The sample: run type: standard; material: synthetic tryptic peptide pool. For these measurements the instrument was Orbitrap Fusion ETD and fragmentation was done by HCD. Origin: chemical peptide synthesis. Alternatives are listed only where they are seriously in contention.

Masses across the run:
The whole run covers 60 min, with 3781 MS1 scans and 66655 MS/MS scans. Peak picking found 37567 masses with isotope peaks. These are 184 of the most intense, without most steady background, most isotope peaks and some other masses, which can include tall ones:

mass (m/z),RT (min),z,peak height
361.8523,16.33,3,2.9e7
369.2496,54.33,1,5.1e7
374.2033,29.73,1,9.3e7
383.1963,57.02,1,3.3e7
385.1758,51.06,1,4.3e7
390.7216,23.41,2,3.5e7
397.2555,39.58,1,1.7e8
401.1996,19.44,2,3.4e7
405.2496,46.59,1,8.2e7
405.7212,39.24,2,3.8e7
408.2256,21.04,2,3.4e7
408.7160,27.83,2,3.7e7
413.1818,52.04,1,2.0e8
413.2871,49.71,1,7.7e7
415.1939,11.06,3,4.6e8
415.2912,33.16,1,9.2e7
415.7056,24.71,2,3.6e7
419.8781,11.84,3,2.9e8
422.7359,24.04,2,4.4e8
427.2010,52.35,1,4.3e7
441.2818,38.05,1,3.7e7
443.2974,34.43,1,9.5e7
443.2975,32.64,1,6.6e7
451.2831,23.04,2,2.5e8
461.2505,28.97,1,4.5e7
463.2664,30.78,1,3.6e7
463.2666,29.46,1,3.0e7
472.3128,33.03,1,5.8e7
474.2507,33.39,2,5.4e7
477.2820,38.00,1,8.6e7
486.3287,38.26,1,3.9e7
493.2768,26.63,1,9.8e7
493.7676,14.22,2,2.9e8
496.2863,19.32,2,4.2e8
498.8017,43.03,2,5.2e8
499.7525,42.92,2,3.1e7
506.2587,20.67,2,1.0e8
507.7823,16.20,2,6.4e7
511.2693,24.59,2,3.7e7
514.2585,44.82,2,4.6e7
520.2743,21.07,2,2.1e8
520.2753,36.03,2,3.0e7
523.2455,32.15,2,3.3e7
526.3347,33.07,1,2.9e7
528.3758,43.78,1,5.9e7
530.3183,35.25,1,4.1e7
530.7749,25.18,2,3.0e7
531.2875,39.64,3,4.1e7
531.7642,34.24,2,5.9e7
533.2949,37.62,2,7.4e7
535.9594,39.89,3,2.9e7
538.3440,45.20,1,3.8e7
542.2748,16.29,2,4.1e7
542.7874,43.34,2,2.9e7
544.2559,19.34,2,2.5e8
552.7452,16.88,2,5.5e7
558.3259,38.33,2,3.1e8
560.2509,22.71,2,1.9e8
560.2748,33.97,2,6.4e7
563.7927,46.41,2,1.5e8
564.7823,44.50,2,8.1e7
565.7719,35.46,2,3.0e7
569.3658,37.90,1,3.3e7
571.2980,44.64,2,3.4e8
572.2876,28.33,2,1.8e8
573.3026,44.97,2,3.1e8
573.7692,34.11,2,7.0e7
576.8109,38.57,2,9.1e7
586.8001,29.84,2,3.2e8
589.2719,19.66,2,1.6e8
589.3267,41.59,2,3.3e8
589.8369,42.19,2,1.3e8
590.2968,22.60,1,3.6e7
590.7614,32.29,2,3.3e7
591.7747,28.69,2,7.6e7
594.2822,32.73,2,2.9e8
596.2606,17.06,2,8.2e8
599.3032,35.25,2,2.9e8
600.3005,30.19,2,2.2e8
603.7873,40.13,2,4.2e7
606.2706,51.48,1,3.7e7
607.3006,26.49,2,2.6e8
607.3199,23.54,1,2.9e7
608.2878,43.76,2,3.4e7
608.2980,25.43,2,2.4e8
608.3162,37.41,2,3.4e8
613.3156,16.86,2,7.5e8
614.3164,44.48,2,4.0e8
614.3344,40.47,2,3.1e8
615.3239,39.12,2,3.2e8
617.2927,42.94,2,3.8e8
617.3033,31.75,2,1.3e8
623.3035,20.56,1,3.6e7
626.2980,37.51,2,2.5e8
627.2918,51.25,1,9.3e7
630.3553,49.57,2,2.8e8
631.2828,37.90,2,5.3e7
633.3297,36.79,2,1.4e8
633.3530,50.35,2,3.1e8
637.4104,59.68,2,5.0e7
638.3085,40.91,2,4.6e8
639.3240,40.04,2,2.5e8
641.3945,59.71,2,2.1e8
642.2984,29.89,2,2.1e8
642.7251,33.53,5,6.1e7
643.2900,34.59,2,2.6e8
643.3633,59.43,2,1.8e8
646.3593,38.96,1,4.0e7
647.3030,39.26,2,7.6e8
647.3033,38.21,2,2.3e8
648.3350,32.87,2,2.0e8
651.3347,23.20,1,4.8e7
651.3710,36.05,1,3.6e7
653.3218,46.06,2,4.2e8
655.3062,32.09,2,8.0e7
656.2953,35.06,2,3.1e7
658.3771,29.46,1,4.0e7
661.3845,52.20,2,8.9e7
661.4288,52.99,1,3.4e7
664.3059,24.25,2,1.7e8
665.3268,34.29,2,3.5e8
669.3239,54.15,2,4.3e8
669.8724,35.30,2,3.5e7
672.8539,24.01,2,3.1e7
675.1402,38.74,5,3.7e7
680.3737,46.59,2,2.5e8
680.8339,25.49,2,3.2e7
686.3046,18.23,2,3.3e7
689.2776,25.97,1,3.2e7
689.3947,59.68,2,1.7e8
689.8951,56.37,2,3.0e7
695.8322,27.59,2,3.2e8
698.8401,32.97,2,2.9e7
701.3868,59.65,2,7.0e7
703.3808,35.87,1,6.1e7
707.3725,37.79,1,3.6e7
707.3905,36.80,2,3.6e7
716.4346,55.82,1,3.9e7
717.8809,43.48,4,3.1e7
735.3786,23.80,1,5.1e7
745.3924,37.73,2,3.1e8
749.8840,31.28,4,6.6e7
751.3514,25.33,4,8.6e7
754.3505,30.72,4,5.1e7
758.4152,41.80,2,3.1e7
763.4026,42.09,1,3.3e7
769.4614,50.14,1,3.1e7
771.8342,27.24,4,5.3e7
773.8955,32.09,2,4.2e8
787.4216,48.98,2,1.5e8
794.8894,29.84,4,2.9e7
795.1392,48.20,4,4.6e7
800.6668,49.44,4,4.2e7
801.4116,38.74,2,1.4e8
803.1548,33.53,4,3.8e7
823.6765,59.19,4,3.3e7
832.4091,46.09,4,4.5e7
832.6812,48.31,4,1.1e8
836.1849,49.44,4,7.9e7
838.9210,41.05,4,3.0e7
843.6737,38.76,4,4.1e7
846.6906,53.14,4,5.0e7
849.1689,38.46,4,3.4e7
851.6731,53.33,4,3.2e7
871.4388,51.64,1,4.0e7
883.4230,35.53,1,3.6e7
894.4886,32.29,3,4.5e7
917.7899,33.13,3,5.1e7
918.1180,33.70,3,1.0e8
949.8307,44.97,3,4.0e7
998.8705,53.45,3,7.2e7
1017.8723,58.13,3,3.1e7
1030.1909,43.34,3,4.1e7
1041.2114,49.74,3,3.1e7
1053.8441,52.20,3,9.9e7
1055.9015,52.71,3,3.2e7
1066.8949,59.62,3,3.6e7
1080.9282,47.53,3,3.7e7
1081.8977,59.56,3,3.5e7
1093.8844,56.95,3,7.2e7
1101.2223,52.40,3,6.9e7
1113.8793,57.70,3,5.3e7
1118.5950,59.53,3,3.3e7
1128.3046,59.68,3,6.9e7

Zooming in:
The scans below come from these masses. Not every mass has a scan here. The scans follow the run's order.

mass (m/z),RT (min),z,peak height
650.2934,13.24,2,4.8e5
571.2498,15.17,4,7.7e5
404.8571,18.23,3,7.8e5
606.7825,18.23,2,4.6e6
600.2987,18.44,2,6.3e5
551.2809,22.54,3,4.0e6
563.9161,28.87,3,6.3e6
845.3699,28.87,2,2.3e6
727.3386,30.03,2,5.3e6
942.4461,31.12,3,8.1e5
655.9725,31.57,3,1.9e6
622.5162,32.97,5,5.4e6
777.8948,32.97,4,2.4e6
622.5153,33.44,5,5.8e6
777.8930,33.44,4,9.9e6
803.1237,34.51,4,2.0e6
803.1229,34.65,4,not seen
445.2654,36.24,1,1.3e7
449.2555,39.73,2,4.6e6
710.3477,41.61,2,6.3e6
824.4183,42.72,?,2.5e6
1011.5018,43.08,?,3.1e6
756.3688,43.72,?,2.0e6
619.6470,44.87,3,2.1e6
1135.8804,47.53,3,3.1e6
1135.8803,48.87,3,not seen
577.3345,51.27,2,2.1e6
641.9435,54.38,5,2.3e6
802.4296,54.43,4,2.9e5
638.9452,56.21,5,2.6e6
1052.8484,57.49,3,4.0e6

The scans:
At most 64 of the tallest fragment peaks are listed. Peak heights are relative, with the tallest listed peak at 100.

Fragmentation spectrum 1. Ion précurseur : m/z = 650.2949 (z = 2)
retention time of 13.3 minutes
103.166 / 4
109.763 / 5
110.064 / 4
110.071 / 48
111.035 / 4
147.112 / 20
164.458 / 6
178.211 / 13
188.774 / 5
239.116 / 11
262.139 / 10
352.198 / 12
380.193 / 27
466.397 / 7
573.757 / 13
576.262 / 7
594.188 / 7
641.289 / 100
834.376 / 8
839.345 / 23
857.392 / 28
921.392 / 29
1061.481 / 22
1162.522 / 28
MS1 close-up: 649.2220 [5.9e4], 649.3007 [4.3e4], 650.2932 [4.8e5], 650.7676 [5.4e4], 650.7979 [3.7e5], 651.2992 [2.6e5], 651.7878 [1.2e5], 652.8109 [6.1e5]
Marked peaks:
* 147.112 = y1 +K
* 262.139 = y2 +D
* 576.262 = y5 +DQA
* 1061.481 = y9
* 1162.522 = y10 +T
* 239.116 = b2 +HT
* 839.345 = b7
* 641.289 = prec-18^2
* 110.071 = imm. H
Proposed peptides:
1. HTENELDQADK: 99%

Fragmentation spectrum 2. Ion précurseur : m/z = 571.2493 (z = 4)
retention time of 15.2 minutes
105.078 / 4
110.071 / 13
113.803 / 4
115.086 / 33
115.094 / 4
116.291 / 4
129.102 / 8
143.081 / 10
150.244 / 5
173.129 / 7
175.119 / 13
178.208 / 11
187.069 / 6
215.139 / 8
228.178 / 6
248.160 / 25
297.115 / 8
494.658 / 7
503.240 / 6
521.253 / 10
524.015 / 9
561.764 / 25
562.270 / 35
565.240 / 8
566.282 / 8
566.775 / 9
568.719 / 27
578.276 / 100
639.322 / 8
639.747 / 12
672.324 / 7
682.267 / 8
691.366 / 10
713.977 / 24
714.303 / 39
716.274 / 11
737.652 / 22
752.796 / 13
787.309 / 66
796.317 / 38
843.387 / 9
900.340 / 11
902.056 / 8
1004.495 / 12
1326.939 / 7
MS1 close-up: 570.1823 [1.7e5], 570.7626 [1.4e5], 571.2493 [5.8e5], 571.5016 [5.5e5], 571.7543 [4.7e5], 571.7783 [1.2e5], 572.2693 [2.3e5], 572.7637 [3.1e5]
Marked peaks:
* 248.160 = y2 +TK
* 521.253 = y5 +GTD
* 578.276 = y6 +G
* 691.366 = y7 +L
* 1004.495 = y10 +PES
* 672.324 = y13^2 +HSD
* 843.387 = y17^2
* 713.977 = y21^3
* 737.652 = y22^3 +A
* 143.081 = b2 +AA
* 639.747 = b13^2
* 752.796 = b15^2 +PE
* 796.317 = b16^2 +S
* 129.102 = y1-18
* 503.240 = y5-18
* 787.309 = b16-18^2
* 115.086 = a2
* 187.069 = internal-AD
* 110.071 = imm. H
* 714.303 = y21^3 13C
Proposed peptides:
1. AADSDHPSSAHSDPESLGGTDTK: 90%

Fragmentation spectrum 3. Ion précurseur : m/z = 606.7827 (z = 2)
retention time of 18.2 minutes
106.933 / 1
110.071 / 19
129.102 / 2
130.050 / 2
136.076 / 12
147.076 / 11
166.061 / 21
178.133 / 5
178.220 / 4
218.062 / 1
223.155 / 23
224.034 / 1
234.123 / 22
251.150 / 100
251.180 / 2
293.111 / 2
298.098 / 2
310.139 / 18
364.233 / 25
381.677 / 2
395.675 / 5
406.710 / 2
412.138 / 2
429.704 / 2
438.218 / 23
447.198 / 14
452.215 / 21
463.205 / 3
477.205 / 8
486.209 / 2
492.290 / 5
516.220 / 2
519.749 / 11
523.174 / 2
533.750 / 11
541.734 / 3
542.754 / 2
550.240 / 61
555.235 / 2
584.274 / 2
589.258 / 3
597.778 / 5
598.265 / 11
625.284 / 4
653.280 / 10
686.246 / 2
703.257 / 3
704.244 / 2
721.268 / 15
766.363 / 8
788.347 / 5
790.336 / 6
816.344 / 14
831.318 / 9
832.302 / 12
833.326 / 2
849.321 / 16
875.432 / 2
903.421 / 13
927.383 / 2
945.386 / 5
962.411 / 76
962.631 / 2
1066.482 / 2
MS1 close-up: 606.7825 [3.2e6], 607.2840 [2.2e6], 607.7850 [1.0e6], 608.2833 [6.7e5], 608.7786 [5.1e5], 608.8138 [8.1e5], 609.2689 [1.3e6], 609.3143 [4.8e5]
Marked peaks:
* 147.076 = y1 +Q
* 310.139 = y2 +Y
* 447.198 = y3 +H
* 721.268 = y5 +NC(+57.02)
* 849.321 = y6 +Q
* 962.411 = y7 +L
* 550.240 = y8^2 +H
* 251.150 = b2 +LH
* 364.233 = b3 +L
* 492.290 = b4 +Q
* 766.363 = b6 +NC(+57.02)
* 903.421 = b7 +H
* 452.215 = b7^2
* 1066.482 = b8 +Y
* 533.750 = b8^2
* 130.050 = y1-17
* 293.111 = y2-17
* 704.244 = y5-17
* 832.302 = y6-17
* 945.386 = y7-17
* 223.155 = a2
* 875.432 = a7
* 597.778 = prec-18^2
* 598.265 = prec-17^2
* 298.098 = internal-C(+57.02)H
* 412.138 = internal-NC(+57.02)H
* 516.220 = internal-LQNC(+57.02)
* 110.071 = imm. H
* 136.076 = imm. Y
Proposed peptides:
1. LHLQNC(+57.02)HYQ: 99%

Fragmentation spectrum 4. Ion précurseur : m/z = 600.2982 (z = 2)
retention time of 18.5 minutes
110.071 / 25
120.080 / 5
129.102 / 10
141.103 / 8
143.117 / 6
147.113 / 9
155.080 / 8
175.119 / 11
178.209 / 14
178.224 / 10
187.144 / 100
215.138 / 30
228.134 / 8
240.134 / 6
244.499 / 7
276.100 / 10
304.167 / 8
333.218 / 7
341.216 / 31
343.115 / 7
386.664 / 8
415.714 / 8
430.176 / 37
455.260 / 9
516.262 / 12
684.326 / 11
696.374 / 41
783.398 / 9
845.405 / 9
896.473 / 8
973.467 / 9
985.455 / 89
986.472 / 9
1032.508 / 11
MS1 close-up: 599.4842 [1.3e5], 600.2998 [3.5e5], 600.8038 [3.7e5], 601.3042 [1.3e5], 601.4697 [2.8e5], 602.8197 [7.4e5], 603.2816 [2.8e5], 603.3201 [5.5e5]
Marked peaks:
* 147.113 = y1 +K
* 341.216 = y3 +PP
* 455.260 = y4 +N
* 684.326 = y6 +ND
* 783.398 = y7 +V
* 985.455 = y9 +SD
* 215.138 = b2 +TL
* 516.262 = b5 +SDV
* 129.102 = y1-18
* 187.144 = a2
* 986.472 = y9 13C
Proposed peptides:
1. TLSDVNDNPPK: 99%

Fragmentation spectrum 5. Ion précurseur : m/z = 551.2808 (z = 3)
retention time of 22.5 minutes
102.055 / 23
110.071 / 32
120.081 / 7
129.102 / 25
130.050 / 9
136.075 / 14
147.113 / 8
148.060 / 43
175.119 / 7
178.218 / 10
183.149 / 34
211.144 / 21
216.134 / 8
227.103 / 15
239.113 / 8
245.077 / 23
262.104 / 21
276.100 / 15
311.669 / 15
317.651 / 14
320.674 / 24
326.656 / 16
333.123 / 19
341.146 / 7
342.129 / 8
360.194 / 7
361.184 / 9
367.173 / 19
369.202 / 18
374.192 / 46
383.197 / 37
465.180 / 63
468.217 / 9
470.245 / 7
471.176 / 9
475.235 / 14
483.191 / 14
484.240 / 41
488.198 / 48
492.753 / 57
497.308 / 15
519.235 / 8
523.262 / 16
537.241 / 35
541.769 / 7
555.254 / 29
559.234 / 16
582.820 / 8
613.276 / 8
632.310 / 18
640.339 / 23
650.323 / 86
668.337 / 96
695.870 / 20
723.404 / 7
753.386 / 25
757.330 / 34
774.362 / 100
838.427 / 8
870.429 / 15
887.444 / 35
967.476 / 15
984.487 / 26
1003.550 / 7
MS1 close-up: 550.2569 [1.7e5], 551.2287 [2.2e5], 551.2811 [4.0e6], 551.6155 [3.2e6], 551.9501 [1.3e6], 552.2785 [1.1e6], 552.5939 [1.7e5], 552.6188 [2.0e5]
Marked peaks:
* 148.060 = y1 +E
* 262.104 = y2 +N
* 488.198 = y4 +PE
* 559.234 = y5 +A
* 774.362 = y7 +SK
* 887.444 = y8 +L
* 984.487 = y9 +P
* 492.753 = y9^2
* 367.173 = b3 +TQH
* 468.217 = b4 +T
* 555.254 = b5 +S
* 668.337 = b6 +L
* 383.197 = b7^2 +P
* 582.820 = b11^2
* 695.870 = b13^2 +PE
* 130.050 = y1-18
* 245.077 = y2-17
* 471.176 = y4-17
* 757.330 = y7-17
* 870.429 = y8-17
* 967.476 = y9-17
* 484.240 = y9-17^2
* 537.241 = b5-18
* 650.323 = b6-18
* 374.192 = b7-18^2
* 640.339 = a6
* 183.149 = internal-LP-28
* 211.144 = internal-LP
* 216.134 = internal-SK
* 227.103 = internal-PE
* 239.113 = internal-HT
* 341.146 = internal-PEN
* 497.308 = internal-PLSKA
* 102.055 = imm. E
* 110.071 = imm. H
Proposed peptides:
1. TQHTSLPLSKAPENE: 99%

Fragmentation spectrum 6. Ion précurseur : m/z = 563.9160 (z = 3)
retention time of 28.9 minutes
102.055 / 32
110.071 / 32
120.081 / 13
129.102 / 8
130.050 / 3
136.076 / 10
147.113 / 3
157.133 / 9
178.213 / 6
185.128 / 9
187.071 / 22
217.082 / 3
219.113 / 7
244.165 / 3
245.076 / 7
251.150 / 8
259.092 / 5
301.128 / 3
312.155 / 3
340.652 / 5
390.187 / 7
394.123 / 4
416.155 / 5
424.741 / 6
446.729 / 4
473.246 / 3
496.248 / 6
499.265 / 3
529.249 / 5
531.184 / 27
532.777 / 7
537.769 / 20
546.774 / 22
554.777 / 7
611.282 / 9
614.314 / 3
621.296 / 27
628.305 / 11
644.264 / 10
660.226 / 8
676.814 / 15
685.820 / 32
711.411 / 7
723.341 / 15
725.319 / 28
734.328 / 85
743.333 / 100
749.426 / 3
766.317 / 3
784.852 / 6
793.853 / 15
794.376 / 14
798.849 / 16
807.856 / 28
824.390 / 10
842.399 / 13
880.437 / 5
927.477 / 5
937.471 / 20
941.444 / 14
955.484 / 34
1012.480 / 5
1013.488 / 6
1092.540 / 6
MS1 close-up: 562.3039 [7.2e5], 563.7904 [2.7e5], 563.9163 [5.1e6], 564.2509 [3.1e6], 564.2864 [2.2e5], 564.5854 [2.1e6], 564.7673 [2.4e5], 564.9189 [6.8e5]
Marked peaks:
* 723.341 = y12^2
* 245.076 = b2 +ED
* 743.333 = b6
* 842.399 = b7 +V
* 955.484 = b8 +I
* 1092.540 = b9 +H
* 546.774 = b9^2
* 628.305 = b10^2 +Y
* 685.820 = b11^2 +D
* 807.856 = b13^2 +DE
* 187.071 = y2-18
* 496.248 = b4-18
* 611.282 = b5-18
* 725.319 = b6-18
* 824.390 = b7-18
* 937.471 = b8-18
* 537.769 = b9-18^2
* 676.814 = b11-18^2
* 734.328 = b12-18^2
* 798.849 = b13-18^2
* 102.055 = a1
* 217.082 = a2
* 927.477 = a8
* 251.150 = internal-IH
* 301.128 = internal-HY
* 394.123 = internal-YDD
* 416.155 = internal-HYD
* 499.265 = internal-IRDN
* 531.184 = internal-HYDD
* 110.071 = imm. H
* 136.076 = imm. Y
Proposed peptides:
1. EDIRDNVIHYDDEG: 99%

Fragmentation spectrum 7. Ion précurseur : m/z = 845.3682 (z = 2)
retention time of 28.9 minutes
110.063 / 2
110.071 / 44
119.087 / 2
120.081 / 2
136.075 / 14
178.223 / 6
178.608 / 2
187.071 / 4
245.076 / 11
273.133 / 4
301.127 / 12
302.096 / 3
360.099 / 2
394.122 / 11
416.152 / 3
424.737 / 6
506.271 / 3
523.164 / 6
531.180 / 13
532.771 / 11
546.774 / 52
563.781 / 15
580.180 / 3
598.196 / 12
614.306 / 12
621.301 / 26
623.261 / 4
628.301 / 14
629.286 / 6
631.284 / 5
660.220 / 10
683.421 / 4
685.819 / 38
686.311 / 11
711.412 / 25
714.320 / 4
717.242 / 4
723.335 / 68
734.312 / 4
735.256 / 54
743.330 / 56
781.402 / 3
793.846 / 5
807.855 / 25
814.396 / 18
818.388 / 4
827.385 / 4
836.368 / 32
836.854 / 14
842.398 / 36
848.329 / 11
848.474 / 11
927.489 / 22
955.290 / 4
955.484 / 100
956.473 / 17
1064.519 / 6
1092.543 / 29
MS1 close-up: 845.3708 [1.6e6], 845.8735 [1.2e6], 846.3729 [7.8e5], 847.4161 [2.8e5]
Same neutral mass as scan 6, at another charge and at about the same time. The peaks in common include that scan's b7, b8, b9, b9^2, b10^2, b11^2, b13^2 and y12^2.
Marked peaks:
* 598.196 = y5
* 735.256 = y6 +H
* 848.329 = y7 +I
* 723.335 = y12^2
* 245.076 = b2 +ED
* 629.286 = b5 +IRD
* 743.330 = b6 +N
* 842.398 = b7 +V
* 955.484 = b8 +I
* 1092.543 = b9 +H
* 546.774 = b9^2
* 628.301 = b10^2 +Y
* 685.819 = b11^2 +D
* 807.855 = b13^2 +DE
* 187.071 = y2-18
* 302.096 = y3-18
* 580.180 = y5-18
* 717.242 = y6-18
* 714.320 = y12-18^2
* 814.396 = a7
* 927.489 = a8
* 836.368 = prec-18^2
* 836.854 = prec-17^2
* 273.133 = internal-HY-28
* 301.127 = internal-HY
* 360.099 = internal-DDE
* 394.122 = internal-YDD
* 416.152 = internal-HYD
* 523.164 = internal-YDDE
* 531.180 = internal-HYDD
* 110.071 = imm. H
* 136.075 = imm. Y
* 686.311 = b11^2 13C
* 956.473 = b8 13C
Proposed peptides:
1. EDIRDNVIHYDDEG: 99%

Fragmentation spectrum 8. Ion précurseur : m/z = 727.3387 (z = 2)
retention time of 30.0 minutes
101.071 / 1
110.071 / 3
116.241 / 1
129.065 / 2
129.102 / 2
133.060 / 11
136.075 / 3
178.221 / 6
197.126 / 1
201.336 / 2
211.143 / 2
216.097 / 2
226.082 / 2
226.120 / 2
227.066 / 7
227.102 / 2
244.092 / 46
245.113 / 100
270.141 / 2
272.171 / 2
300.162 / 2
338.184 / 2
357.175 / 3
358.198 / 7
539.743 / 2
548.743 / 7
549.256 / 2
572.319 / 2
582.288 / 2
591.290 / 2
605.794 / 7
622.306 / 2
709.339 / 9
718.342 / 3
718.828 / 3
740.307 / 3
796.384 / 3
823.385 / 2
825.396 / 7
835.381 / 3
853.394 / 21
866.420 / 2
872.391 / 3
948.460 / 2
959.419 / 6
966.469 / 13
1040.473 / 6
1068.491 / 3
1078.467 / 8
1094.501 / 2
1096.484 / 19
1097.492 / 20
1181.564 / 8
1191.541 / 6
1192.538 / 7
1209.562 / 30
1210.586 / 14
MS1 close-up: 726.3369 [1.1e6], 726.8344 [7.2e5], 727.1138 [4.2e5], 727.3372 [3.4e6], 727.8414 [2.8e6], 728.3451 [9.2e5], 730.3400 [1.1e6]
Marked peaks:
* 245.113 = y2 +PE
* 358.198 = y3 +L
* 582.288 = y5 +SH
* 866.420 = y7 +FH
* 1040.473 = y9 +SS
* 1097.492 = y10 +G
* 549.256 = y10^2
* 1210.586 = y11 +L
* 605.794 = y11^2
* 244.092 = b2 +NE
* 357.175 = b3 +L
* 872.391 = b8
* 959.419 = b9 +S
* 1096.484 = b10 +H
* 548.743 = b10^2
* 1209.562 = b11 +L
* 227.102 = y2-18
* 226.082 = b2-18
* 227.066 = b2-17
* 1078.467 = b10-18
* 539.743 = b10-18^2
* 1191.541 = b11-18
* 1192.538 = b11-17
* 216.097 = a2
* 1068.491 = a10
* 1181.564 = a11
* 718.342 = prec-18^2
* 718.828 = prec-17^2
* 211.143 = internal-LP
* 338.184 = internal-SHL
* 110.071 = imm. H
Proposed peptides:
1. NELGSSFHSHLPE: 50%
2. DQLGSSFHSHLPE: 40%
More than one peptide fits the precursor and some of the fragments.

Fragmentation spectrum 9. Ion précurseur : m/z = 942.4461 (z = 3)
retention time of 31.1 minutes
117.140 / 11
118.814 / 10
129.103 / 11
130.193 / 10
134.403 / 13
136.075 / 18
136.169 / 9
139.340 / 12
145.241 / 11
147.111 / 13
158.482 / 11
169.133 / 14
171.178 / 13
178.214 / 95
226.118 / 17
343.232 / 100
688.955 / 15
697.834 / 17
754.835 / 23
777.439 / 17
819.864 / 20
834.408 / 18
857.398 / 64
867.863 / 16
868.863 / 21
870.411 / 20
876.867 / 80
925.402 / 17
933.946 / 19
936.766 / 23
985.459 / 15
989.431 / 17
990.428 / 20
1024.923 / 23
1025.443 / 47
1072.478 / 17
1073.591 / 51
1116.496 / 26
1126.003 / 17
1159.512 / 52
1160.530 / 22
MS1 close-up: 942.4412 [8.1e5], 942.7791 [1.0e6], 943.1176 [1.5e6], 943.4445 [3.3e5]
Marked peaks:
* 147.111 = y1 +K
* 343.232 = y3 +PV
* 777.439 = y7
* 1073.591 = y10 +PQA
* 857.398 = b7
* 1072.478 = b9 +SQ
* 1159.512 = b10 +S
* 754.835 = b13^2 +PHD
* 876.867 = b15^2 +ED
* 925.402 = b16^2 +P
* 989.431 = b17^2 +Q
* 1024.923 = b18^2 +A
* 129.103 = y1-18
* 867.863 = b15-18^2
* 1116.496 = b20-17^2
* 936.766 = prec-17^3
* 226.118 = internal-PQ
* 136.075 = imm. Y
* 1160.530 = b10 13C
Proposed peptides:
1. EDRVELDSQSPHDEDPQAVTYAPVK: 90%

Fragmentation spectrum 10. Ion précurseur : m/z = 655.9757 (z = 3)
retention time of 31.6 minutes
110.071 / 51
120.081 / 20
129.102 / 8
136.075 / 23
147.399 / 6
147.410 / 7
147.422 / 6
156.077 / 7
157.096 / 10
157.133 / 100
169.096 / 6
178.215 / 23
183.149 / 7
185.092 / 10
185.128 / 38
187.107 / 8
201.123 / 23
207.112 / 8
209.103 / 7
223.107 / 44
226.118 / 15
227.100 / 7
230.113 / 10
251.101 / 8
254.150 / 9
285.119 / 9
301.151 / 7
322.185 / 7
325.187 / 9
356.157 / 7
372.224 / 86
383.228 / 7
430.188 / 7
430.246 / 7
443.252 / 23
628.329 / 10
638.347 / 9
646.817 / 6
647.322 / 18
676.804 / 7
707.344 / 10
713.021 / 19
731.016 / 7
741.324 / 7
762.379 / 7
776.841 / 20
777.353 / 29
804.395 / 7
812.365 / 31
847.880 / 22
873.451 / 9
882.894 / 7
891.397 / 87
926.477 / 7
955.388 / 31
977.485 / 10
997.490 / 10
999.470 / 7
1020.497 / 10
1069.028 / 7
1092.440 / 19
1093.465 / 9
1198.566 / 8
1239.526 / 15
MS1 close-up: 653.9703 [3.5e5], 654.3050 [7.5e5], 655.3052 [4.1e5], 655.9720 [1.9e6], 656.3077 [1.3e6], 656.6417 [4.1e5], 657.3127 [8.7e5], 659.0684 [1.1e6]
Marked peaks:
* 285.119 = y2 +HE
* 356.157 = y3 +A
* 955.388 = y9
* 1092.440 = y10 +H
* 1239.526 = y11 +F
* 676.804 = y12^2 +I
* 741.324 = y13^2 +E
* 776.841 = y14^2 +A
* 812.365 = y15^2 +A
* 847.880 = y16^2 +A
* 891.397 = y17^2 +S
* 185.128 = b2 +AI
* 882.894 = y17-17^2
* 254.150 = b3-18
* 325.187 = b4-18
* 157.133 = a2
* 201.123 = internal-IS
* 209.103 = internal-AH
* 230.113 = internal-SAA
* 301.151 = internal-SAAA
* 110.071 = imm. H
* 120.081 = imm. F
* 777.353 = y14^2 13C
Proposed peptides:
1. AISAAAEIFHGNAQNDAHE: 99%

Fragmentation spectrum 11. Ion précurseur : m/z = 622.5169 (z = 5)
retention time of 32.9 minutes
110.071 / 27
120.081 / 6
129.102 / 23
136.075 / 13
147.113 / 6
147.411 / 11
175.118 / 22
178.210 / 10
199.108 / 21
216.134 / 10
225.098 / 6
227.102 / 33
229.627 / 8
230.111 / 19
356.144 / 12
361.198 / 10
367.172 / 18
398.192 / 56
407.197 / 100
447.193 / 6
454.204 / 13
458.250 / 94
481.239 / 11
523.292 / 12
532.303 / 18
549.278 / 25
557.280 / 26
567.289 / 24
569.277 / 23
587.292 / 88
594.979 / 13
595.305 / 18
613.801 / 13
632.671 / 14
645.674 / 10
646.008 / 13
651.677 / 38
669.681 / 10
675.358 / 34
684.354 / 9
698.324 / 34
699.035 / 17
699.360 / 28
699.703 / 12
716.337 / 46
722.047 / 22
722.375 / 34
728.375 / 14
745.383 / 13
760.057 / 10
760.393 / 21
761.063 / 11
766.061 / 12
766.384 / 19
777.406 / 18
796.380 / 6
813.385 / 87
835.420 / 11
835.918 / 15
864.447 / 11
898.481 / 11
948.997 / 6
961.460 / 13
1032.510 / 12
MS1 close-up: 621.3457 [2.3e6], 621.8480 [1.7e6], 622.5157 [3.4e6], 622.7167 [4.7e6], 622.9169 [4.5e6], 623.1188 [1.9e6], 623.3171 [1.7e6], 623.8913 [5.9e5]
Marked peaks:
* 175.118 = y1 +R
* 361.198 = y2 +W
* 458.250 = y3 +P
* 229.627 = y3^2
* 587.292 = y4 +E
* 716.337 = y5 +E
* 813.385 = y6 +P
* 407.197 = y6^2
* 569.277 = y15^3
* 367.172 = b3 +QHT
* 454.204 = b4 +S
* 567.289 = b5 +L
* 864.447 = b8 +PLS
* 532.303 = b10^2 +KA
* 835.420 = b15^2
* 557.280 = b15^3
* 594.979 = b16^3 +L
* 632.671 = b17^3 +L
* 651.677 = b18^3 +G
* 675.358 = b19^3 +A
* 699.035 = b20^3 +A
* 766.061 = b22^3 +SN
* 698.324 = y5-18
* 398.192 = y6-18^2
* 549.278 = b5-18
* 760.393 = b7-17
* 523.292 = b10-18^2
* 199.108 = internal-PE-28
* 216.134 = internal-SK
* 227.102 = internal-PE
* 230.111 = internal-AAS
* 356.144 = internal-PEE
* 110.071 = imm. H
* 595.305 = b16^3 13C
* 699.360 = b20^3 13C
* 699.703 = b20^3 13C2
* 766.384 = b22^3 13C
* 835.918 = b15^2 13C
Proposed peptides:
1. QHTSLPLSKAPENEHLLGAASNPEEPWR: 99%

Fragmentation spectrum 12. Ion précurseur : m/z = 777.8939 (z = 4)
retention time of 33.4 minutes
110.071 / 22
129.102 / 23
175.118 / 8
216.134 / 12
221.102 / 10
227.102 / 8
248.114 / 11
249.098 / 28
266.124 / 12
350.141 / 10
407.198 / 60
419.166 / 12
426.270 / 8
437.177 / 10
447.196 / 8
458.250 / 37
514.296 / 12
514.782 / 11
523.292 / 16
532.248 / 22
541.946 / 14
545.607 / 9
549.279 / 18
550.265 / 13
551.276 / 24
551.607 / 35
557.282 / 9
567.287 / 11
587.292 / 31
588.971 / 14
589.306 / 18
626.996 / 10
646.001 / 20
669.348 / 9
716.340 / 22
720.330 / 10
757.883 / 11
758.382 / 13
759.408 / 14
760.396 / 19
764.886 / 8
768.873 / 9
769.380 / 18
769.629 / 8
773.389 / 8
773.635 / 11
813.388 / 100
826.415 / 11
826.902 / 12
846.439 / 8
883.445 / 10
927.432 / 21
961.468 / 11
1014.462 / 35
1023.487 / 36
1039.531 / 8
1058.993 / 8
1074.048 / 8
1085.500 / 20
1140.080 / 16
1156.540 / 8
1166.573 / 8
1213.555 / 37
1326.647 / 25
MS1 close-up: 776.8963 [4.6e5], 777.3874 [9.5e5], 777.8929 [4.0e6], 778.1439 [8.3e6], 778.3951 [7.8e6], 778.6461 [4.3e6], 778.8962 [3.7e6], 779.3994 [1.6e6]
Same neutral mass as scan 11, at another charge and at about the same time. Shared peaks include scan 11's b5, b15^3, y1, y3, y4, y5, y6 and y6^2.
Marked peaks:
* 175.118 = y1 +R
* 458.250 = y3 +PW
* 587.292 = y4 +E
* 716.340 = y5 +E
* 813.388 = y6 +P
* 407.198 = y6^2
* 927.432 = y7 +N
* 1014.462 = y8 +S
* 1085.500 = y9 +A
* 1156.540 = y10 +A
* 1213.555 = y11 +G
* 1326.647 = y12 +L
* 1023.487 = y18^2
* 1058.993 = y19^2 +A
* 1166.573 = y21^2 +SK
* 266.124 = b2 +QH
* 567.287 = b5 +TSL
* 557.282 = b15^3
* 248.114 = b2-18
* 249.098 = b2-17
* 350.141 = b3-17
* 437.177 = b4-17
* 549.279 = b5-18
* 550.265 = b5-17
* 759.408 = b7-18
* 760.396 = b7-17
* 846.439 = b8-18
* 523.292 = b10-18^2
* 757.883 = b14-18^2
* 758.382 = b14-17^2
* 826.415 = b15-18^2
* 826.902 = b15-17^2
* 883.445 = b16-17^2
* 1039.531 = b20-17^2
* 1140.080 = b22-17^2
* 773.389 = prec-18^4
* 773.635 = prec-17^4
* 216.134 = internal-SK
* 227.102 = internal-PE
* 426.270 = internal-PLSK
* 720.330 = internal-PENEHL
* 110.071 = imm. H
Proposed peptides:
1. QHTSLPLSKAPENEHLLGAASNPEEPWR: 99%

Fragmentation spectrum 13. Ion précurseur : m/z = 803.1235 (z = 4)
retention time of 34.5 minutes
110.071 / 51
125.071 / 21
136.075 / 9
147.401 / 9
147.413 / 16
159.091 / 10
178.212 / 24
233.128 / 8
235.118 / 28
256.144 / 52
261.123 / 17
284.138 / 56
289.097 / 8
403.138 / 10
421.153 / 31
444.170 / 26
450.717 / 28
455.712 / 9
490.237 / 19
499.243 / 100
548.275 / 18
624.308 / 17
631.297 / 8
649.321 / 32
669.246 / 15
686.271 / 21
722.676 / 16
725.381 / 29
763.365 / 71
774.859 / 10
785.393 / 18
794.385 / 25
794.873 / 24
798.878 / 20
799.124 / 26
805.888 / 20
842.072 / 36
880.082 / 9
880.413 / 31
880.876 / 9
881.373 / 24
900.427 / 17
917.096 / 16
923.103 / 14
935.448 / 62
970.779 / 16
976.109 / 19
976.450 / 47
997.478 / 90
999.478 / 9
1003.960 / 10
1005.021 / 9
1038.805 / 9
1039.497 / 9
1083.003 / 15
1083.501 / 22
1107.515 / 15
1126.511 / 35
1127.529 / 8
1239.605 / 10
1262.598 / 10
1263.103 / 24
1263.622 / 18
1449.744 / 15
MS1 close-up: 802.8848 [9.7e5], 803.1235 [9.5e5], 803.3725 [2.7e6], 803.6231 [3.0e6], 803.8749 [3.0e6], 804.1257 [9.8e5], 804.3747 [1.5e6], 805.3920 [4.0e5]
Marked peaks:
* 548.275 = y6
* 649.321 = y7 +T
* 763.365 = y8 +N
* 900.427 = y9 +H
* 450.717 = y9^2
* 997.478 = y10 +P
* 499.243 = y10^2
* 1126.511 = y11 +E
* 1239.605 = y12 +I
* 1449.744 = y14 +PL
* 725.381 = y14^2
* 935.448 = y17^2 +PYC(+57.02)
* 1003.960 = y18^2 +H
* 1039.497 = y19^2 +A
* 1083.003 = y20^2 +S
* 1262.598 = y23^2 +PYV
* 842.072 = y23^3
* 880.082 = y24^3 +N
* 976.109 = y26^3 +C(+57.02)Q
* 284.138 = b2 +PW
* 444.170 = b3 +C(+57.02)
* 686.271 = b5 +QN
* 880.876 = b14^2
* 917.096 = b23^3
* 490.237 = y10-18^2
* 669.246 = b5-17
* 256.144 = a2
* 798.878 = prec-17^4
* 233.128 = internal-PY-28
* 235.118 = internal-HP
* 261.123 = internal-PY
* 289.097 = internal-C(+57.02)Q
* 403.138 = internal-C(+57.02)QN
* 421.153 = internal-PYC(+57.02)
* 631.297 = internal-PYC(+57.02)PL
* 110.071 = imm. H
* 136.075 = imm. Y
* 159.091 = imm. W
* 799.124 = prec-17^4 13C
* 976.450 = y26^3 13C
* 1083.501 = y20^2 13C
* 1127.529 = y11 13C
* 1263.103 = y23^2 13C
* 1263.622 = y23^2 13C2
Proposed peptides:
1. PWC(+57.02)QNPYVSAHPYC(+57.02)PLIEPHNTSTAGGR: 99%

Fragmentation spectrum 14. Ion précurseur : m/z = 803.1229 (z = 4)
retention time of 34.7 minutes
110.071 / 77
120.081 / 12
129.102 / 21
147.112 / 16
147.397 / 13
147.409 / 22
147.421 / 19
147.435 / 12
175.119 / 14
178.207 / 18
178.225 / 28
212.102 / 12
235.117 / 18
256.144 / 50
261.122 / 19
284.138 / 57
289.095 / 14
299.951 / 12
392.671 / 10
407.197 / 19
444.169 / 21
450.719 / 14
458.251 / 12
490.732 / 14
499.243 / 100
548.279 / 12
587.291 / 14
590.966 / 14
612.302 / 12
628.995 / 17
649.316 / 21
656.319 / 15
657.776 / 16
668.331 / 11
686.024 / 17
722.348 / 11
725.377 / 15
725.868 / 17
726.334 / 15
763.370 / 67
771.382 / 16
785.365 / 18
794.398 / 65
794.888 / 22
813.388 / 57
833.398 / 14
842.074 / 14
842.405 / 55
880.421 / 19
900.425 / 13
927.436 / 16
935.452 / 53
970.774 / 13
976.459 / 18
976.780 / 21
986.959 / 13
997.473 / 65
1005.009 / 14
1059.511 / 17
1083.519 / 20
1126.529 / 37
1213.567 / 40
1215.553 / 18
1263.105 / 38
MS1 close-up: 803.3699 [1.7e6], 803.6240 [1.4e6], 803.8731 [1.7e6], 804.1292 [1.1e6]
Same precursor as scan 13 and at about the same time. Recurring here: scan 13's y9, y9^2, y10, y10^2, y11, y14^2, y17^2 and y23^3.
Marked peaks:
* 175.119 = y1 +R
* 548.279 = y6
* 649.316 = y7 +T
* 763.370 = y8 +N
* 900.425 = y9 +H
* 450.719 = y9^2
* 997.473 = y10 +P
* 499.243 = y10^2
* 1126.529 = y11 +E
* 725.377 = y14^2 +PLI
* 935.452 = y17^2 +PYC(+57.02)
* 722.348 = y20^3 +SAH
* 842.074 = y23^3 +PYV
* 284.138 = b2 +PW
* 444.169 = b3 +C(+57.02)
* 490.732 = y10-17^2
* 668.331 = y13-17^2
* 1215.553 = b20-17^2
* 256.144 = a2
* 212.102 = internal-NP
* 235.117 = internal-HP
* 261.122 = internal-PY
* 289.095 = internal-C(+57.02)Q
* 110.071 = imm. H
* 725.868 = y14^2 13C
Proposed peptides:
1. PWC(+57.02)QNPYVSAHPYC(+57.02)PLIEPHNTSTAGGR: 90%

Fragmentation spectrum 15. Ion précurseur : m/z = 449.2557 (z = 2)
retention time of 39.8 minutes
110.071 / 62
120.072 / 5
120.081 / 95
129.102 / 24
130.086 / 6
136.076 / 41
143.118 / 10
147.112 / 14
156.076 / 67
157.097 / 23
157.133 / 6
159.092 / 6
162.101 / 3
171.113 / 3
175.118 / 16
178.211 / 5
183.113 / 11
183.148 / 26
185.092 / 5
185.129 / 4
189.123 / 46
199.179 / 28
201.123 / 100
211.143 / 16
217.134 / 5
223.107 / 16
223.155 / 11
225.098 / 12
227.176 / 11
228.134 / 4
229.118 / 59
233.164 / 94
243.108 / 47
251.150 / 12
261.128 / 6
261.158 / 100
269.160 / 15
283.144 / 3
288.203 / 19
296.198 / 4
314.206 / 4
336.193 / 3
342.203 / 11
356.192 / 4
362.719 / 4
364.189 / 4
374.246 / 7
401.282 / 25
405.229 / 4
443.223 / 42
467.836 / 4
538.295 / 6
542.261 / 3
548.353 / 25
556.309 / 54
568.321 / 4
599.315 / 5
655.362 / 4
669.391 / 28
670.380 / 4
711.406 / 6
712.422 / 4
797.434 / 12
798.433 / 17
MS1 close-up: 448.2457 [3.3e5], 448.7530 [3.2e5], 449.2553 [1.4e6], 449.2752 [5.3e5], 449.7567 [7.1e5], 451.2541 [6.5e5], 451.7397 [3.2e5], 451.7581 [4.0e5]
Marked peaks:
* 156.076 = y1 +H
* 243.108 = y2 +S
* 356.192 = y3 +I
* 443.223 = y4 +S
* 556.309 = y5 +I
* 669.391 = y6 +I
* 229.118 = b2 +DL
* 342.203 = b3 +I
* 225.098 = y2-18
* 538.295 = y5-18
* 201.123 = a2
* 314.206 = a3
* 110.071 = imm. H
Proposed peptides:
1. DLIISISH: 99%

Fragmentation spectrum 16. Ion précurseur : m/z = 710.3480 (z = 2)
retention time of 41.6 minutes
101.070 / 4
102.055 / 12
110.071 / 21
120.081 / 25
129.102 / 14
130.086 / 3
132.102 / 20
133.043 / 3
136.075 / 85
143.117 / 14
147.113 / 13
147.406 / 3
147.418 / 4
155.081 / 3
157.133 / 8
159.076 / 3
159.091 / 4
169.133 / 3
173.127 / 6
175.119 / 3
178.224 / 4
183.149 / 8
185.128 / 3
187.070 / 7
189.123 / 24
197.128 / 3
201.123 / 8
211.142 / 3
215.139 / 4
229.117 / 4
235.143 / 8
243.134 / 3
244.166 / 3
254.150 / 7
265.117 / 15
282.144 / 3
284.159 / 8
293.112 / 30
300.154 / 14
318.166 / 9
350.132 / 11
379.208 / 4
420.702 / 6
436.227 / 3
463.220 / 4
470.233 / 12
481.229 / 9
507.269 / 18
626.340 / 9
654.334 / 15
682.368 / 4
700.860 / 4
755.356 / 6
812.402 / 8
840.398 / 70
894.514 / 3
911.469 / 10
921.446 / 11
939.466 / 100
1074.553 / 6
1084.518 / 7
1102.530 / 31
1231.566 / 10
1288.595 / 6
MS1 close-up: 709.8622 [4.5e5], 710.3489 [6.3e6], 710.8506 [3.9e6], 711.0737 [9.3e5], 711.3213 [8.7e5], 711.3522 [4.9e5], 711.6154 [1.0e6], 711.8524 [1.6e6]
Marked peaks:
* 132.102 = y1 +L
* 189.123 = y2 +G
* 318.166 = y3 +E
* 481.229 = y4 +Y
* 185.128 = b2 +AL
* 379.208 = b4 +GH
* 436.227 = b5 +G
* 507.269 = b6 +A
* 654.334 = b7 +F
* 840.398 = b9 +GE
* 420.702 = b9^2
* 939.466 = b10 +V
* 470.233 = b10^2
* 1102.530 = b11 +Y
* 1231.566 = b12 +E
* 1288.595 = b13 +G
* 300.154 = y3-18
* 463.220 = y4-18
* 1084.518 = b11-18
* 157.133 = a2
* 626.340 = a7
* 812.402 = a9
* 911.469 = a10
* 159.076 = internal-GE-28
* 187.070 = internal-GE
* 201.123 = internal-EV-28
* 229.117 = internal-EV
* 265.117 = internal-YE-28
* 293.112 = internal-YE
* 350.132 = internal-YEG
* 102.055 = imm. E
* 110.071 = imm. H
* 120.081 = imm. F
* 136.075 = imm. Y
Proposed peptides:
1. ALGHGAFGEVYEGL: 99%

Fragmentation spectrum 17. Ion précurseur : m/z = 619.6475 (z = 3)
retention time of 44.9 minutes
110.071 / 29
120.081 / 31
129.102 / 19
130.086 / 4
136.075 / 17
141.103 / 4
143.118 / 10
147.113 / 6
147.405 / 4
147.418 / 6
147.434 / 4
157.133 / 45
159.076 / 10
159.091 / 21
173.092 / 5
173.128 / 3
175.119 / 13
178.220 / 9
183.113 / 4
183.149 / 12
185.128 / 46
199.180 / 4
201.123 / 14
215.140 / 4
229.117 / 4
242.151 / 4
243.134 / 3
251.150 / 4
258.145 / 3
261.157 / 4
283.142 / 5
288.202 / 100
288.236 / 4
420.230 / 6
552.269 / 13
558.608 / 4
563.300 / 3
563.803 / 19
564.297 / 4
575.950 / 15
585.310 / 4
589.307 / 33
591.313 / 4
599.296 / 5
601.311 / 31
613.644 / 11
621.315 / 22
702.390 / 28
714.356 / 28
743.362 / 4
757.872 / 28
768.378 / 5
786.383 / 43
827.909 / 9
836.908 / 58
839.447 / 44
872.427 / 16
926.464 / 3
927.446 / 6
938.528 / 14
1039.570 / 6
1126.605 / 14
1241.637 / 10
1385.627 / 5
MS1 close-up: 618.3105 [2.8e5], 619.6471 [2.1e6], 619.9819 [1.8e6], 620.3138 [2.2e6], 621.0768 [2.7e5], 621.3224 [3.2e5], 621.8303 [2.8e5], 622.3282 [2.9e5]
Marked peaks:
* 175.119 = y1 +R
* 288.202 = y2 +L
* 589.307 = y4 +WD
* 702.390 = y5 +I
* 839.447 = y6 +H
* 420.230 = y6^2
* 938.528 = y7 +V
* 1039.570 = y8 +T
* 1126.605 = y9 +S
* 563.803 = y9^2
* 1241.637 = y10 +D
* 621.315 = y10^2
* 714.356 = y11^2 +W
* 757.872 = y12^2 +S
* 786.383 = y13^2 +G
* 836.908 = y14^2 +T
* 872.427 = y15^2 +A
* 185.128 = b2 +LA
* 827.909 = y14-18^2
* 157.133 = a2
* 613.644 = prec-18^3
* 159.076 = internal-TG
* 173.092 = internal-AT
* 173.128 = internal-TV-28
* 183.113 = internal-TV-18
* 201.123 = internal-TV
* 229.117 = internal-DL
* 251.150 = internal-HI
* 110.071 = imm. H
* 159.091 = imm. W
* 564.297 = y9^2 13C
Proposed peptides:
1. LATGSWDSTVHIWDLR: 99%

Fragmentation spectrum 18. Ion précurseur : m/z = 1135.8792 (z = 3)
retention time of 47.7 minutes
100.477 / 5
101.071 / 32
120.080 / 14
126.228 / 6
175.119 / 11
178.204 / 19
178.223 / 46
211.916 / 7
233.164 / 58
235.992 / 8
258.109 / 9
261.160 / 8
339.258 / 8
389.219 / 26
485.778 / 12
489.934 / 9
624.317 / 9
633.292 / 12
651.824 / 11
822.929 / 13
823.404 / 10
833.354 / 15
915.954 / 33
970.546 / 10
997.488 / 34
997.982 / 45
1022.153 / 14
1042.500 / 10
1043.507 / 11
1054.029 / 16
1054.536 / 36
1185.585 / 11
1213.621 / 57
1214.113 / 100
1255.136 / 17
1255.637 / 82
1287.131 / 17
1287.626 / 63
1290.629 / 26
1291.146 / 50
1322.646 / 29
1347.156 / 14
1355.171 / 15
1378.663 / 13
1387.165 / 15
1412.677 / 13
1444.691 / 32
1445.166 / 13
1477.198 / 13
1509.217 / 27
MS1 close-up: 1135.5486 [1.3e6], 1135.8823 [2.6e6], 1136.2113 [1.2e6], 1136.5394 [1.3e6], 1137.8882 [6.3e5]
Marked peaks:
* 175.119 = y1 +R
* 970.546 = y8
* 485.778 = y8^2
* 822.929 = y14^2
* 915.954 = y16^2 +GE
* 997.488 = y17^2 +Y
* 1054.029 = y18^2 +L
* 1213.621 = y21^2 +GVY
* 1287.131 = y22^2 +M(+15.99)
* 1322.646 = y23^2 +A
* 1387.165 = y24^2 +Q(+0.98)
* 1444.691 = y25^2 +D
* 1509.217 = y26^2 +E
* 261.160 = b2 +FL
* 389.219 = b3 +Q
* 633.292 = b5 +ED
* 833.354 = b7 +Q(+0.98)A
* 1412.677 = b12
* 1255.136 = y22-64^2
* 1355.171 = y24-64^2
* 1378.663 = y24-17^2
* 1477.198 = y26-64^2
* 233.164 = a2
* 101.071 = imm. Q
* 120.080 = imm. F
* 997.982 = y17^2 13C
* 1054.536 = y18^2 13C
* 1214.113 = y21^2 13C
Proposed peptides:
1. FLQEDQ(+0.98)AM(+15.99)GVYLYGELMVSEDARQQQLAR: 70%
2. FLQEDQAM(+15.99)GVYLYGELMVSEDARQQQLAR at M+1: 15%

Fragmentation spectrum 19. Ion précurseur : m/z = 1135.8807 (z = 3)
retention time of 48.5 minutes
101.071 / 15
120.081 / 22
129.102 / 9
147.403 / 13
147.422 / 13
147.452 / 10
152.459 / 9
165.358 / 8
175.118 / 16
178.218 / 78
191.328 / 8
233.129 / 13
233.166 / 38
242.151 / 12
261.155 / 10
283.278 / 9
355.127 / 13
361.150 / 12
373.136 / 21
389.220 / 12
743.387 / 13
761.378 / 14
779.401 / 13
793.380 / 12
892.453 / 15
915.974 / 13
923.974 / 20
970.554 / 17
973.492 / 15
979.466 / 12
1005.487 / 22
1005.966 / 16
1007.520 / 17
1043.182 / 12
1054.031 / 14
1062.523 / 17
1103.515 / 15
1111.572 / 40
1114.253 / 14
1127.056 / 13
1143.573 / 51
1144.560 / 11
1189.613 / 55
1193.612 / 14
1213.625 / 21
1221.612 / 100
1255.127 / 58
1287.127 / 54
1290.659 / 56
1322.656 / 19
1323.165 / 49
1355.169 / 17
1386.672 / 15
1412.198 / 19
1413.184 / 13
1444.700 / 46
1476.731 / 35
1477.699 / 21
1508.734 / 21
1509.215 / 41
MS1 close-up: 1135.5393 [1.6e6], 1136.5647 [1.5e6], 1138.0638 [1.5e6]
Marked peaks:
* 175.118 = y1 +R
* 743.387 = y6
* 970.554 = y8 +AR
* 923.974 = y16^2
* 1005.487 = y17^2 +Y
* 1143.573 = y19^2 +YL
* 1221.612 = y21^2 +GV
* 1287.127 = y22^2 +M
* 1322.656 = y23^2 +A
* 1386.672 = y24^2 +Q
* 1508.734 = y26^2 +ED
* 261.155 = b2 +FL
* 389.220 = b3 +Q
* 973.492 = y17-64^2
* 1111.572 = y19-64^2
* 1189.613 = y21-64^2
* 1255.127 = y22-64^2
* 1290.659 = y23-64^2
* 1476.731 = y26-64^2
* 233.166 = a2
* 355.127 = internal-QED-18
* 373.136 = internal-QED
* 101.071 = imm. Q
* 120.081 = imm. F
* 1323.165 = y23^2 13C
* 1509.215 = y26^2 13C
Proposed peptides:
1. FLQEDQAMGVYLYGELM(+15.99)VSEDARQQQLAR at M+1: 90%

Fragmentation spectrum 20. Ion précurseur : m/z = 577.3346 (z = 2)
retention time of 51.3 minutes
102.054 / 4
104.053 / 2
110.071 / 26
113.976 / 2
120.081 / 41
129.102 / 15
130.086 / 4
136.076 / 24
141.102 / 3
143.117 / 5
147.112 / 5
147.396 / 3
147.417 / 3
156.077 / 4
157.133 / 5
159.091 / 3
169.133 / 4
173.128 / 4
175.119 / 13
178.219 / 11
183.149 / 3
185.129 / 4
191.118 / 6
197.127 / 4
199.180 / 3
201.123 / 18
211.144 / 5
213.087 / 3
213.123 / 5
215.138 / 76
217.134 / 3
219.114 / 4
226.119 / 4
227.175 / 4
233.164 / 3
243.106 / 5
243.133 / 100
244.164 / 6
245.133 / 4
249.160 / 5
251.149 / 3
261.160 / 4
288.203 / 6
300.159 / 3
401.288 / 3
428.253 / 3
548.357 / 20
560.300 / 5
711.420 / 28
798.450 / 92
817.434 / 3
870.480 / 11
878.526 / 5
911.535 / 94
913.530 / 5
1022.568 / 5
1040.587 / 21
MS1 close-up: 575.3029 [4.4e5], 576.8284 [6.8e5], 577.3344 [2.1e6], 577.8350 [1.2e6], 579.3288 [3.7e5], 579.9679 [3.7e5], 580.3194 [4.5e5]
Marked peaks:
* 175.119 = y1 +R
* 288.203 = y2 +L
* 401.288 = y3 +L
* 548.357 = y4 +F
* 711.420 = y5 +Y
* 798.450 = y6 +S
* 911.535 = y7 +I
* 1040.587 = y8 +E
* 243.133 = b2 +LE
* 1022.568 = y8-18
* 215.138 = a2
* 173.128 = internal-IS-28
* 199.180 = internal-LL-28
* 201.123 = internal-IS
* 227.175 = internal-LL
* 233.164 = internal-FL-28
* 261.160 = internal-FL
* 102.054 = imm. E
* 120.081 = imm. F
* 136.076 = imm. Y
Proposed peptides:
1. LEISYFLLR: 99%

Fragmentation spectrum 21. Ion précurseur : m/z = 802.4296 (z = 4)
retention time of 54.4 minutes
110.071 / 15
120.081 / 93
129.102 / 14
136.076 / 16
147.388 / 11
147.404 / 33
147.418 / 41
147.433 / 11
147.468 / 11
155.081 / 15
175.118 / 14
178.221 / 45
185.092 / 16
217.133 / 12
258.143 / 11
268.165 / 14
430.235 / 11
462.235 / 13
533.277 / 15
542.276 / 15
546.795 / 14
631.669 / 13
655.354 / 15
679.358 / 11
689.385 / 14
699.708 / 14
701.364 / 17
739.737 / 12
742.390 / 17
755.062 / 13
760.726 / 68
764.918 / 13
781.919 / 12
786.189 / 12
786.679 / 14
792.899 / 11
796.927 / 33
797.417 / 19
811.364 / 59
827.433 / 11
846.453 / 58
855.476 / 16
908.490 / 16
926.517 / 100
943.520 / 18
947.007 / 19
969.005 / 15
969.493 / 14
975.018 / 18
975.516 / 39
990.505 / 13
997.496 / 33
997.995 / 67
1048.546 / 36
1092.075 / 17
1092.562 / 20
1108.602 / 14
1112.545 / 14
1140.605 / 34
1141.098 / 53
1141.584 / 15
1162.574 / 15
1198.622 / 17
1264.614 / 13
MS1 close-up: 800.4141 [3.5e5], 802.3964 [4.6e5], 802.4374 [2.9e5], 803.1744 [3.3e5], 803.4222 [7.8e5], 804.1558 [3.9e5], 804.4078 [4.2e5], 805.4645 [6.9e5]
Marked peaks:
* 175.118 = y1 +R
* 462.235 = y7^2
* 796.927 = y13^2
* 846.453 = y14^2 +V
* 975.018 = y17^2 +GSL
* 1048.546 = y18^2 +F
* 1092.075 = y19^2 +S
* 1140.605 = y20^2 +P
* 760.726 = y20^3
* 542.276 = b5
* 655.354 = b6 +L
* 742.390 = b7 +S
* 855.476 = b8 +L
* 926.517 = b9 +A
* 701.364 = b14^2
* 430.235 = y7-64^2
* 764.918 = y13-64^2
* 1108.602 = y20-64^2
* 908.490 = b9-18
* 1092.562 = b11-18
* 546.795 = b11-18^2
* 786.189 = prec-64^4
* 185.092 = internal-PS
* 258.143 = internal-KE
* 110.071 = imm. H
* 120.081 = imm. F
* 797.417 = y13^2 13C
* 975.516 = y17^2 13C
* 1141.098 = y20^2 13C
* 1141.584 = y20^2 13C2
Proposed peptides:
1. VSFAHLSLAPSFGSLVALKELDM(+15.99)HGIFFR at M+1: 90%

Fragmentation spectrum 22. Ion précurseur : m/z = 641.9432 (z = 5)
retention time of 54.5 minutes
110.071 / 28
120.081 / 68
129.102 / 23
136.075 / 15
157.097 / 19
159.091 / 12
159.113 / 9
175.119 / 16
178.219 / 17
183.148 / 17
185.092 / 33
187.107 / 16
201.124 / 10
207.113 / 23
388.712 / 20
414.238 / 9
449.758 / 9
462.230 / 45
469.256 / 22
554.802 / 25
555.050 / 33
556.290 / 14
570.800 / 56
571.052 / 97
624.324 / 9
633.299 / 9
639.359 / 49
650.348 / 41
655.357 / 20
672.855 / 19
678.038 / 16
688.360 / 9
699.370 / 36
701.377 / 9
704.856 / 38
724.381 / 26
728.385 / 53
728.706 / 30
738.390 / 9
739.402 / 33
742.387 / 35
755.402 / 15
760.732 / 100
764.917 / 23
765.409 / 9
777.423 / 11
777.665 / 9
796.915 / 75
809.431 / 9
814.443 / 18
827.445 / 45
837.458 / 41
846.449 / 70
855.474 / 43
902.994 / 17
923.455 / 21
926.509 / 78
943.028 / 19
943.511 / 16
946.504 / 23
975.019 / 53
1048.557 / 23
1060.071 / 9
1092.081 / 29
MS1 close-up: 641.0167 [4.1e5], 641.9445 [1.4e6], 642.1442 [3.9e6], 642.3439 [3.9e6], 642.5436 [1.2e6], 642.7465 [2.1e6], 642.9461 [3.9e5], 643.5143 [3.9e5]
Marked peaks:
* 175.119 = y1 +R
* 469.256 = y3 +FF
* 639.359 = y5 +GI
* 388.712 = y6^2 +H
* 923.455 = y7 +M(+15.99)
* 462.230 = y7^2
* 704.856 = y11^2
* 796.915 = y13^2 +AL
* 846.449 = y14^2 +V
* 902.994 = y15^2 +L
* 946.504 = y16^2 +S
* 975.019 = y17^2 +G
* 650.348 = y17^3
* 1048.557 = y18^2 +F
* 699.370 = y18^3
* 728.385 = y19^3 +S
* 760.732 = y20^3 +P
* 187.107 = b2 +VS
* 655.357 = b6
* 742.387 = b7 +S
* 855.474 = b8 +L
* 926.509 = b9 +A
* 672.855 = y11-64^2
* 764.917 = y13-64^2
* 814.443 = y14-64^2
* 943.028 = y17-64^2
* 724.381 = b7-18
* 837.458 = b8-18
* 159.113 = a2
* 157.097 = internal-PS-28
* 185.092 = internal-PS
* 201.124 = internal-LS
* 110.071 = imm. H
* 120.081 = imm. F
* 765.409 = y13-64^2 13C
Proposed peptides:
1. VSFAHLSLAPSFGSLVALKELDM(+15.99)HGIFFR: 99%

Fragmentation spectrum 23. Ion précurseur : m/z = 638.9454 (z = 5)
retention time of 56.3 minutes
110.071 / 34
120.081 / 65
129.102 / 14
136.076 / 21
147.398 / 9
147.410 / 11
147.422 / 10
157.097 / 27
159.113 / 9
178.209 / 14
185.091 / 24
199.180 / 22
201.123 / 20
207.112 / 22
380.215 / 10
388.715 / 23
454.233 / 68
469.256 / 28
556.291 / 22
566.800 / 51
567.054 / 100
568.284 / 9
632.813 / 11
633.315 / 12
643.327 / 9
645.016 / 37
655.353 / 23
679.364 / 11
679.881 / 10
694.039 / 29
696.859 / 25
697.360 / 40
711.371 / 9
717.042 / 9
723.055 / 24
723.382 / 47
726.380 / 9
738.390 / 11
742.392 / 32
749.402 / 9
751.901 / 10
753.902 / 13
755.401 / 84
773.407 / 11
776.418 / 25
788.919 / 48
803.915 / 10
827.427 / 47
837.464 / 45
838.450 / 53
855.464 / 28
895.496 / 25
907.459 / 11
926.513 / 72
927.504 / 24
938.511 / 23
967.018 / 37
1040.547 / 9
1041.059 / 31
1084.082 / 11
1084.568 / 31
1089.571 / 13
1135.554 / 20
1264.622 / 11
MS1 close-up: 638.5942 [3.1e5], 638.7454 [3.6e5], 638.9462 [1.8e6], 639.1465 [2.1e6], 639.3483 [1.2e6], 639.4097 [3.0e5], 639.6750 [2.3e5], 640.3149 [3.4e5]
Marked peaks:
* 469.256 = y3 +FFR
* 776.418 = y6 +HGI
* 388.715 = y6^2
* 907.459 = y7 +M
* 454.233 = y7^2
* 1135.554 = y9 +LD
* 568.284 = y9^2
* 1264.622 = y10 +E
* 632.813 = y10^2
* 696.859 = y11^2 +K
* 788.919 = y13^2 +AL
* 838.450 = y14^2 +V
* 938.511 = y16^2 +SL
* 967.018 = y17^2 +G
* 645.016 = y17^3
* 1040.547 = y18^2 +F
* 694.039 = y18^3
* 1084.082 = y19^2 +S
* 723.055 = y19^3
* 755.401 = y20^3 +P
* 655.353 = b6
* 742.392 = b7 +S
* 855.464 = b8 +L
* 926.513 = b9 +A
* 837.464 = b8-18
* 159.113 = a2
* 157.097 = internal-PS-28
* 185.091 = internal-PS
* 201.123 = internal-LS
* 110.071 = imm. H
* 120.081 = imm. F
* 633.315 = y10^2 13C
* 697.360 = y11^2 13C
* 723.382 = y19^3 13C
* 927.504 = b9 13C
* 1041.059 = y18^2 13C
* 1084.568 = y19^2 13C
Proposed peptides:
1. VSFAHLSLAPSFGSLVALKELDMHGIFFR at M+1: 99%

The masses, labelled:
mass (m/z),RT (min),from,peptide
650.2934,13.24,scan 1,HTENELDQADK
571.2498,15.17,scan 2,AADSDHPSSAHSDPESLGGTDTK
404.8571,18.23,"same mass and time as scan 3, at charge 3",LHLQNC(+57.02)HYQ
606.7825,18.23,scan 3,LHLQNC(+57.02)HYQ
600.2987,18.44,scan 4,TLSDVNDNPPK
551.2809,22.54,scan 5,TQHTSLPLSKAPENE
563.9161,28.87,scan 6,EDIRDNVIHYDDEG
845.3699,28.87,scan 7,EDIRDNVIHYDDEG
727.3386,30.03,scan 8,NELGSSFHSHLPE (uncertain)
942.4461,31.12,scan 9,EDRVELDSQSPHDEDPQAVTYAPVK
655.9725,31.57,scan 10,AISAAAEIFHGNAQNDAHE
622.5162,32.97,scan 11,QHTSLPLSKAPENEHLLGAASNPEEPWR
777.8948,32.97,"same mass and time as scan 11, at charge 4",QHTSLPLSKAPENEHLLGAASNPEEPWR
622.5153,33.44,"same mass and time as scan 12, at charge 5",QHTSLPLSKAPENEHLLGAASNPEEPWR
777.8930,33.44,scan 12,QHTSLPLSKAPENEHLLGAASNPEEPWR
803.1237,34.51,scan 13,PWC(+57.02)QNPYVSAHPYC(+57.02)PLIEPHNTSTAGGR
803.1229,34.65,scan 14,PWC(+57.02)QNPYVSAHPYC(+57.02)PLIEPHNTSTAGGR
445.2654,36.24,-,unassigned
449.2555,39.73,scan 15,DLIISISH
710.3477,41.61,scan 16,ALGHGAFGEVYEGL
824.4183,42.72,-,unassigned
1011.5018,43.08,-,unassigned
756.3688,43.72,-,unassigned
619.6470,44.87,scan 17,LATGSWDSTVHIWDLR
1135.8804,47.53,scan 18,FLQEDQ(+0.98)AM(+15.99)GVYLYGELMVSEDARQQQLAR (modification uncertain)
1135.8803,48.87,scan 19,FLQEDQAMGVYLYGELM(+15.99)VSEDARQQQLAR at M+1
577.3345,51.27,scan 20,LEISYFLLR
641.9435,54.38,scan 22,VSFAHLSLAPSFGSLVALKELDM(+15.99)HGIFFR
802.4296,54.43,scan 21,VSFAHLSLAPSFGSLVALKELDM(+15.99)HGIFFR at M+1
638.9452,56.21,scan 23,VSFAHLSLAPSFGSLVALKELDMHGIFFR at M+1
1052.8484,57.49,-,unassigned